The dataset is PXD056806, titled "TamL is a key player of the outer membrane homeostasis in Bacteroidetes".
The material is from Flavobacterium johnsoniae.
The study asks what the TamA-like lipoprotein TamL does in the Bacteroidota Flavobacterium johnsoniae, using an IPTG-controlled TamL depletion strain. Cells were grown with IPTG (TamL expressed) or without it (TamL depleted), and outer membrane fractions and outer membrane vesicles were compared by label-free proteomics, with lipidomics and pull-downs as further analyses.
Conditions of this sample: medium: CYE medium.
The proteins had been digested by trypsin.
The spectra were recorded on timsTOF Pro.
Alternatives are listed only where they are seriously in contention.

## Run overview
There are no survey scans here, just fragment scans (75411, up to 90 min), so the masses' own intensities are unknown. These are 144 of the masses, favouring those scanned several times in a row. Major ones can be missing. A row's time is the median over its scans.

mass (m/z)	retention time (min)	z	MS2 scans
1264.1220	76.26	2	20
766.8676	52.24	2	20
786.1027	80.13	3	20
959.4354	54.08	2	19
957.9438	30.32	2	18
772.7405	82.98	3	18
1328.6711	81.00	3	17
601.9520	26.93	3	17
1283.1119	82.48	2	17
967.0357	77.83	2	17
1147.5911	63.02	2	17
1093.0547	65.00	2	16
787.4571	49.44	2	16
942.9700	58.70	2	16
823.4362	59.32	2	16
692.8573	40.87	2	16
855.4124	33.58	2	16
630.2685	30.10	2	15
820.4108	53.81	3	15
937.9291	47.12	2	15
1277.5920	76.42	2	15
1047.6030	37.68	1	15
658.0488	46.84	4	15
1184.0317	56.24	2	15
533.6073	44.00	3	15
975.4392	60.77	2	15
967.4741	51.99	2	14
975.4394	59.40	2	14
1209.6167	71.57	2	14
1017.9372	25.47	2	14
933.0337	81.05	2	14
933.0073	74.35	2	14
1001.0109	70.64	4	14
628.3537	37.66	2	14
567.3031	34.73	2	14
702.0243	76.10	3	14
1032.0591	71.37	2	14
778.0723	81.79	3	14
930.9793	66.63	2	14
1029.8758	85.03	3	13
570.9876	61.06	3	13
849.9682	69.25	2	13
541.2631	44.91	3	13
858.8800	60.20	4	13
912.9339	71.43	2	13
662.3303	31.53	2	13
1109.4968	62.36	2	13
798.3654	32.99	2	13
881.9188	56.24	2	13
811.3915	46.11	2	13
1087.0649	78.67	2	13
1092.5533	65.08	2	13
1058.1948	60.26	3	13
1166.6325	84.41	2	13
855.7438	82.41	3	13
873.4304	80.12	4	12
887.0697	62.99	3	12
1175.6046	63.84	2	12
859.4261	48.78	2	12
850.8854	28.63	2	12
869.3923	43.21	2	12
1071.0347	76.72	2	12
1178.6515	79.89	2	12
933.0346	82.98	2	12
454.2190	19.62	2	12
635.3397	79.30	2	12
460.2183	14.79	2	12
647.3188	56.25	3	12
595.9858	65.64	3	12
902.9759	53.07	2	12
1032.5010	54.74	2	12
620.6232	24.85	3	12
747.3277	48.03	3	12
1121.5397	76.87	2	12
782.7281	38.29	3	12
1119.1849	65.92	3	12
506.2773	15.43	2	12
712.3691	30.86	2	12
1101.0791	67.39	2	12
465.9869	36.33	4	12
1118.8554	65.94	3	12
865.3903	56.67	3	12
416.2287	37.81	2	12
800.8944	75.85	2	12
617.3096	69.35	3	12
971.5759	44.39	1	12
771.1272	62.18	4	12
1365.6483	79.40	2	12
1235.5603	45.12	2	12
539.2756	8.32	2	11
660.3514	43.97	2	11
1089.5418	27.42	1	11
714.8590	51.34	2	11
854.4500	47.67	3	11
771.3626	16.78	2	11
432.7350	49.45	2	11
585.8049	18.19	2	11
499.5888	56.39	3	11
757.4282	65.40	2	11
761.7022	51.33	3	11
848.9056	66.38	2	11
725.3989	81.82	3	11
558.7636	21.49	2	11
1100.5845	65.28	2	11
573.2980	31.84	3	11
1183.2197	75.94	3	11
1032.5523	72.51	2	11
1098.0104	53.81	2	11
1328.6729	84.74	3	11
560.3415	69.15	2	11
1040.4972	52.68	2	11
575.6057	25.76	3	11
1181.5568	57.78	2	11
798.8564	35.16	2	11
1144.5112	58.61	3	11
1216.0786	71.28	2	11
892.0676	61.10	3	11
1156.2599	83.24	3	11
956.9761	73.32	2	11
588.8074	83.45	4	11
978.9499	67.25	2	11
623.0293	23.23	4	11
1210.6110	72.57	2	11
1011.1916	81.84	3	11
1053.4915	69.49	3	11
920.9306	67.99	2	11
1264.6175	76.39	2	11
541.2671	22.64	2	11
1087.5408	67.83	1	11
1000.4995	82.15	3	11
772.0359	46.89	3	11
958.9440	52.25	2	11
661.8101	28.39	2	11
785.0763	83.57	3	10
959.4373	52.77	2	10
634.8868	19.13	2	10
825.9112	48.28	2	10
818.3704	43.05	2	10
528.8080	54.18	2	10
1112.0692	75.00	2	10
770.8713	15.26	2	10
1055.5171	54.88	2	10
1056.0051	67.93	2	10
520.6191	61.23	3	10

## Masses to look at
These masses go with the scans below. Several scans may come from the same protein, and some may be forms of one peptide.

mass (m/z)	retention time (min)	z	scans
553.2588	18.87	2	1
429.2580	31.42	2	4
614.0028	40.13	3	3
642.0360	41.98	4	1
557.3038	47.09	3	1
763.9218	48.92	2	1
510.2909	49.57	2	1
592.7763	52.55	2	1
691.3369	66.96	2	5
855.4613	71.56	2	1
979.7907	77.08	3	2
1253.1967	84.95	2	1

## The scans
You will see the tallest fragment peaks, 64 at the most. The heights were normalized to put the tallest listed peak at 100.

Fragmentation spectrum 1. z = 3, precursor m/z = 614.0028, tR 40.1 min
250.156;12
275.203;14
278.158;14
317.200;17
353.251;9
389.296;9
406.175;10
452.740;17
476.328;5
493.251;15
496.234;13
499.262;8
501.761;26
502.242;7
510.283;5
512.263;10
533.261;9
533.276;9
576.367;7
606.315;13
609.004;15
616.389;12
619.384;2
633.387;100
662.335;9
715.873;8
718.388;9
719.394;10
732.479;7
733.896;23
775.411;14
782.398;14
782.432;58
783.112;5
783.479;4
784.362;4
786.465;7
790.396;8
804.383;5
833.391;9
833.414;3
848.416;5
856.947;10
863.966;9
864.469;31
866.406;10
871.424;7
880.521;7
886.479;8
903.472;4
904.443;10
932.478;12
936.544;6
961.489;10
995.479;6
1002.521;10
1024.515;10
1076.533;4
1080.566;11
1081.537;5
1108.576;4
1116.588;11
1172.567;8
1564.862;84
Possible identities:
* LYVNREEGFVGTSLKK - confident
Marked peaks:
ion	m/z
y2	275.203
y6^2	317.200
int(VNRE)	499.262
y5	576.367
y6	633.387
b6	775.411
y14^2	782.432
y15^2	863.966
b7	904.443
y9	936.544
b8	961.489

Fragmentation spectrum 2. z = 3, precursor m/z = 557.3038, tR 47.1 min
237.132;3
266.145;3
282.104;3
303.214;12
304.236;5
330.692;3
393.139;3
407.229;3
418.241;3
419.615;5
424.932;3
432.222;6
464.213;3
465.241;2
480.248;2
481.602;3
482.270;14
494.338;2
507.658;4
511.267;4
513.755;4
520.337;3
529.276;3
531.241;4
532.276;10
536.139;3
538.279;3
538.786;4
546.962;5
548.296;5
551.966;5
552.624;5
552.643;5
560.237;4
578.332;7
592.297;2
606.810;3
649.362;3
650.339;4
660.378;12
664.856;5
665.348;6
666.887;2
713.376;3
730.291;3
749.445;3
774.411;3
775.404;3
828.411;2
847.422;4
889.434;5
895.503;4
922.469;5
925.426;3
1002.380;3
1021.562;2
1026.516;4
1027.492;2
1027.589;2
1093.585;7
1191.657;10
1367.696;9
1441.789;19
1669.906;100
Possible identities:
* DIIHVAVFDKNDKR - confident
Marked peaks:
ion	m/z
y2	303.214
y5^2	330.692
y3	418.241
y8^2	511.267
y4	532.276
y9-NH3^2	538.279
b5	578.332
b6	649.362
y5	660.378
y11^2	664.856
y6	775.404
b8	895.503
y7	922.469
y10	1191.657
b12	1367.696
y12	1441.789
precursor	1669.906

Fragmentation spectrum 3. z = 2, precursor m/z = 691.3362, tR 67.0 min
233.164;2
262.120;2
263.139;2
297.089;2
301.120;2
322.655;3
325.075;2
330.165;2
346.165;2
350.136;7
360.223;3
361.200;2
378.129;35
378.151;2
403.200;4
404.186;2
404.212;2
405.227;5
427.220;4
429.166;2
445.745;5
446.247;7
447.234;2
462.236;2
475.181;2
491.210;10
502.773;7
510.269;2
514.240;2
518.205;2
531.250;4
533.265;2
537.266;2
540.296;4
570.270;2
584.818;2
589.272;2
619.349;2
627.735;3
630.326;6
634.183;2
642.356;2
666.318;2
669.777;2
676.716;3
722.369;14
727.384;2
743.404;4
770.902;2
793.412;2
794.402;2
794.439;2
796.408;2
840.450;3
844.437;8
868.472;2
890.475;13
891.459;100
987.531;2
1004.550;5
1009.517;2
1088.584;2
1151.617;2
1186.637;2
Possible identities: no confident match

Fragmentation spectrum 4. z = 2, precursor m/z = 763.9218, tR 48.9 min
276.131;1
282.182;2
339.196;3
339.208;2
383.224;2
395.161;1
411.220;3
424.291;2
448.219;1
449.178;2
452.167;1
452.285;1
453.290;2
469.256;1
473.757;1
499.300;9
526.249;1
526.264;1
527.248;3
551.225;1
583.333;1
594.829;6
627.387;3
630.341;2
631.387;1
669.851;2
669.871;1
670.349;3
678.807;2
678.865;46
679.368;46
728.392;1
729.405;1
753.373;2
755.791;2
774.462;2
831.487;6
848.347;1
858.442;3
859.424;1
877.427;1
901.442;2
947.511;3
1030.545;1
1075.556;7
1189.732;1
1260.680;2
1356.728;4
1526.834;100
Possible identities:
* AVPAIEDGFKPVQR - confident
Marked peaks:
ion	m/z
int(PAI)	282.182
b4	339.208
a5	424.291
int(DGFK)	448.219
b5	452.285
y8^2	473.757
y4	499.300
int(PAIED)	526.249
y10^2	594.829
y5	627.387
y11^2	630.341
y12-H2O^2	669.871
y12-NH3^2	670.349
y12^2	678.865
y12^2 M+1	679.368
y13^2	728.392
b8	753.373
y6	774.462
y7	831.487
y9	1075.556
y12	1356.728
precursor	1526.834

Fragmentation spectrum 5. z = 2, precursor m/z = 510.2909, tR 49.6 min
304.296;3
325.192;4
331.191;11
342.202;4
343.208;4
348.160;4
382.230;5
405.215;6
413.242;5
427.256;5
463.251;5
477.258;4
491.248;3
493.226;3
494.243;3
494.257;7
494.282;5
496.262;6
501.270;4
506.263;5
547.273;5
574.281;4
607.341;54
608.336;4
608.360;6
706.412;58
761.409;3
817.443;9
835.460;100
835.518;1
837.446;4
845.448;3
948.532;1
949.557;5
Possible identities:
* ALEVLYSPK - confident
Marked peaks:
ion	m/z
y3	331.191
int(LEV)	342.202
b4	413.242
int(VLYS)	463.251
y4	494.257
y5	607.341
y6	706.412
y7-H2O	817.443
y7	835.460
y8	948.532

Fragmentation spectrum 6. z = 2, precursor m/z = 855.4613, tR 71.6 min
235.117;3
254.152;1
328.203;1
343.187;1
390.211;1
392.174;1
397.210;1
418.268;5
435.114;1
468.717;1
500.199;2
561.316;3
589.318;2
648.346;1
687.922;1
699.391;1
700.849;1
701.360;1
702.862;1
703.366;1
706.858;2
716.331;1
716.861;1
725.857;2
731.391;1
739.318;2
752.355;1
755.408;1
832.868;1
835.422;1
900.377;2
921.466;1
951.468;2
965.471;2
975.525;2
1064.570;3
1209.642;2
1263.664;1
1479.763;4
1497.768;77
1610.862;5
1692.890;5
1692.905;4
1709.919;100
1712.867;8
Possible identities:
* VLPHNFNELIDASIK - confident
Marked peaks:
ion	m/z
y4	418.268
b5	561.316
b10^2	589.318
y12^2	700.849
b13-H2O^2	716.861
b13^2	725.857
int(PHNFNE)	739.318
b8	951.468
b9	1064.570
y11	1263.664
y13-H2O	1479.763
y13	1497.768
y14	1610.862
precursor	1709.919

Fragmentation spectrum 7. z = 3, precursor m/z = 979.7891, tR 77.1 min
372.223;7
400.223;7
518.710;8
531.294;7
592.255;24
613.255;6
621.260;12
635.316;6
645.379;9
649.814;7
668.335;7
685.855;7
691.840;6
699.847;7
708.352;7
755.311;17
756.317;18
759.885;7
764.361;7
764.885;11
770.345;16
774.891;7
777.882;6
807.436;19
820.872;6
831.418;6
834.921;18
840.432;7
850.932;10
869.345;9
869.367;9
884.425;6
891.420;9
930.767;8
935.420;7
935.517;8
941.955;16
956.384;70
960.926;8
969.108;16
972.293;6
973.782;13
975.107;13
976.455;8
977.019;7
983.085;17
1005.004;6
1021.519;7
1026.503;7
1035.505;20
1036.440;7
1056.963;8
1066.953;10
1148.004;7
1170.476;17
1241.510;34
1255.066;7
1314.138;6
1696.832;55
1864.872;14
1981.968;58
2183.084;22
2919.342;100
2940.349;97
Possible identities:
* GKPFTLYPDFMTQGIADVSNYNDGMR - probable
Marked peaks:
ion	m/z
b5	531.294
y5	592.255
y11^2	621.260
b12^2	699.847
y6	755.311
y14^2	770.345
b7	807.436
y15^2	820.872
y7	869.367
b16^2	884.425
b17^2	941.955
y8	956.384
precursor-H2O^3	973.782
b19-NH3^2	1026.503
y19-H2O^2	1056.963
y10	1170.476
y11	1241.510
b15	1696.832
b17-H2O	1864.872
b18	1981.968
b20	2183.084

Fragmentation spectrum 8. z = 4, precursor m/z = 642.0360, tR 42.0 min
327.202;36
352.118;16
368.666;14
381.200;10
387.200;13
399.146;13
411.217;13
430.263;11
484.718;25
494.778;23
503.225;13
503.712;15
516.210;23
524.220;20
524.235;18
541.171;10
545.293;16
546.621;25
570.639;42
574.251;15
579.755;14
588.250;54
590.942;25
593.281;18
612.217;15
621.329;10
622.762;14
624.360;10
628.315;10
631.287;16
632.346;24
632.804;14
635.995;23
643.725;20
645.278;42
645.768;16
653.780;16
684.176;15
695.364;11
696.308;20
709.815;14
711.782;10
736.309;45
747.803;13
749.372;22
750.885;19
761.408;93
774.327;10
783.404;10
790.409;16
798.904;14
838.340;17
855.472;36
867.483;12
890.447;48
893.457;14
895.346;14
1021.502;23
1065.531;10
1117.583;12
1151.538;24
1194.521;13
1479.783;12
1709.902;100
Possible identities:
* HFEGQHFYENQEEEGEDVITK - probable
Marked peaks:
ion	m/z
b6^2	368.666
y7^2	381.200
b12^3	516.210
b9^2	588.250
b10^2	645.278
b6	736.309
y7	761.408
b13^2	838.340
y8	890.447

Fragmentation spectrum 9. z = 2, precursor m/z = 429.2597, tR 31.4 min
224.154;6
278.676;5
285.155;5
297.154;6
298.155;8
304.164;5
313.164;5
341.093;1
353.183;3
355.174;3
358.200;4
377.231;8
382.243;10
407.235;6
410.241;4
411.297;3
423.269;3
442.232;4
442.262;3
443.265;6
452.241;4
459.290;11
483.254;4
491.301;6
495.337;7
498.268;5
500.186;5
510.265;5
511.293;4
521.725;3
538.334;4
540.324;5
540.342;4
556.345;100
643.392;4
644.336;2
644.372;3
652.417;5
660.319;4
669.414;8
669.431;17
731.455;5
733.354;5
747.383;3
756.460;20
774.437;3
Possible identities:
* TSLPQALK - confident
Marked peaks:
ion	m/z
y5^2	278.676
int(PQA)	297.154
int(LPQA)	410.241
y4-NH3	442.262
y4	459.290
y5	556.345
y6	669.431
y7	756.460

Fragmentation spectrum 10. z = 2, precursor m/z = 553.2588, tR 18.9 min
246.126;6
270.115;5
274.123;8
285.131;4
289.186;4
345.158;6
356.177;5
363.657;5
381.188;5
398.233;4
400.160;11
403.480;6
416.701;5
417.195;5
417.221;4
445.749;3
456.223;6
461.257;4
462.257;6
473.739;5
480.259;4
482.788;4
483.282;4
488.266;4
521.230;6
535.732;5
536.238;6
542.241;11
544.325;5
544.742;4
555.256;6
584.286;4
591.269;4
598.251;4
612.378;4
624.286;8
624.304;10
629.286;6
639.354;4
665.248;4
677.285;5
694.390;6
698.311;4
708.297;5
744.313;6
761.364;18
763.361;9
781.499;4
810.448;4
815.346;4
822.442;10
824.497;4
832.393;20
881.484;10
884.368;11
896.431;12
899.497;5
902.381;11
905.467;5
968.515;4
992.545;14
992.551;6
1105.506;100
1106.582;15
Possible identities:
* C(cam)LAHFDASGK - confident
Marked peaks:
ion	m/z
a2	246.126
b2	274.123
b3	345.158
b6-H2O^2	363.657
y7^2	381.188
int(HFD)	400.160
y8^2	416.701
precursor-NH3^2	544.742
y6	624.304
b5	629.286
b6	744.313
y7	761.364
b7	815.346
y8	832.393
b8-H2O	884.368
b8	902.381
precursor	1105.506

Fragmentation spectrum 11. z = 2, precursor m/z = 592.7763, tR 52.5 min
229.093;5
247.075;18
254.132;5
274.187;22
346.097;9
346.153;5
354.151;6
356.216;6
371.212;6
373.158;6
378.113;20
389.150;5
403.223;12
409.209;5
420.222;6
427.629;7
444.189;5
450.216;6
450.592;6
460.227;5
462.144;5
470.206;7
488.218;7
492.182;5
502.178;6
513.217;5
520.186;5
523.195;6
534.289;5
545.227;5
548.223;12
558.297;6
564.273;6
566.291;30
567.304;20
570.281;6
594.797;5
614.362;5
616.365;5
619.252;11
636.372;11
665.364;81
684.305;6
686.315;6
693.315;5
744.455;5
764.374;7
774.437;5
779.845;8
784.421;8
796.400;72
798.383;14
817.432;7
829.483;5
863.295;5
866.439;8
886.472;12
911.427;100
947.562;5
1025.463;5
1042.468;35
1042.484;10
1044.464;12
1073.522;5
Possible identities:
* AAMDMVYEVR - confident
Marked peaks:
ion	m/z
int(MD)	247.075
y2	274.187
int(MDM)	378.113
b4	389.150
y3	403.223
b5-H2O	502.178
y8-NH3^2	513.217
b5	520.186
y4	566.291
b6	619.252
y5	665.364
y6	796.400
y7	911.427
y8	1042.468

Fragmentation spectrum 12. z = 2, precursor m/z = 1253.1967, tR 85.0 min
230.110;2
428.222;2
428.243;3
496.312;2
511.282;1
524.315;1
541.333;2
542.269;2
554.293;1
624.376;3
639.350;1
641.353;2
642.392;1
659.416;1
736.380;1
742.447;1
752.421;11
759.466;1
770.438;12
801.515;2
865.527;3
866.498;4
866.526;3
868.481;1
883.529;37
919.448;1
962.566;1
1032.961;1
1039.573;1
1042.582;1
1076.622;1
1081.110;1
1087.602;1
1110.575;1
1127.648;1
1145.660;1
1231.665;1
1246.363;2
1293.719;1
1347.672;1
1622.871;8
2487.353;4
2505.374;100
Possible identities:
* NTLVITQIPFSTNTSSLIDSILK - probable
Marked peaks:
ion	m/z
b4	428.243
b5-NH3	524.315
b5	541.333
b6-H2O	624.376
b6	642.392
a7	742.447
b7-H2O	752.421
b7	770.438
y7	801.515
b8-H2O	865.527
b8-NH3	866.498
b8-H2O M+1	866.526
y16^2	868.481
b8	883.529
b9-H2O	962.566
y19^2	1039.573
y10	1076.622
b10	1127.648
y21^2	1145.660
y15	1622.871
precursor	2505.374

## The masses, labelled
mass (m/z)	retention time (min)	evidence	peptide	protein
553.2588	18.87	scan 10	C(cam)LAHFDASGK	hppA
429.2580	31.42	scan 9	TSLPQALK	hppA
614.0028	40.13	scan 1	LYVNREEGFVGTSLKK	Topoisomerase-4 subunit A (A0A1M5P390)
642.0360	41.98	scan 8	HFEGQHFYENQEEEGEDVITK	Topoisomerase-4 subunit A (A0A1M5P390)
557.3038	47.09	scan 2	DIIHVAVFDKNDKR	Topoisomerase-4 subunit A (A0A1M5P390)
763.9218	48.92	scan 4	AVPAIEDGFKPVQR	Topoisomerase-4 subunit A (A0A1M5P390)
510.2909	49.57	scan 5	ALEVLYSPK	Topoisomerase-4 subunit A (A0A1M5P390)
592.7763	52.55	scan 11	AAMDMVYEVR	hppA
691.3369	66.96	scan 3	unassigned	-
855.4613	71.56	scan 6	VLPHNFNELIDASIK	Topoisomerase-4 subunit A (A0A1M5P390)
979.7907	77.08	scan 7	GKPFTLYPDFMTQGIADVSNYNDGMR	Topoisomerase-4 subunit A (A0A1M5P390)
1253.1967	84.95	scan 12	NTLVITQIPFSTNTSSLIDSILK	Topoisomerase-4 subunit A (A0A1M5P390)

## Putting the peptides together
- Scans 1, 2, 4, 5, 6, 7, 8 and 12: 8 peptides of Topoisomerase-4 subunit A (SAMN05444388_105220, A0A1M5P390). These scans cover residues 41-61, 82-95, 173-181, 222-236, 240-265, 281-303, 533-548 and 584-597 of its 906 residues.
- Scans 9, 10 and 11: 3 peptides of Putative K(+)-stimulated pyrophosphate-energized sodium pump (hppA, A5FJW6). These scans cover residues 120-127, 558-567 and 778-787 of its 847 residues.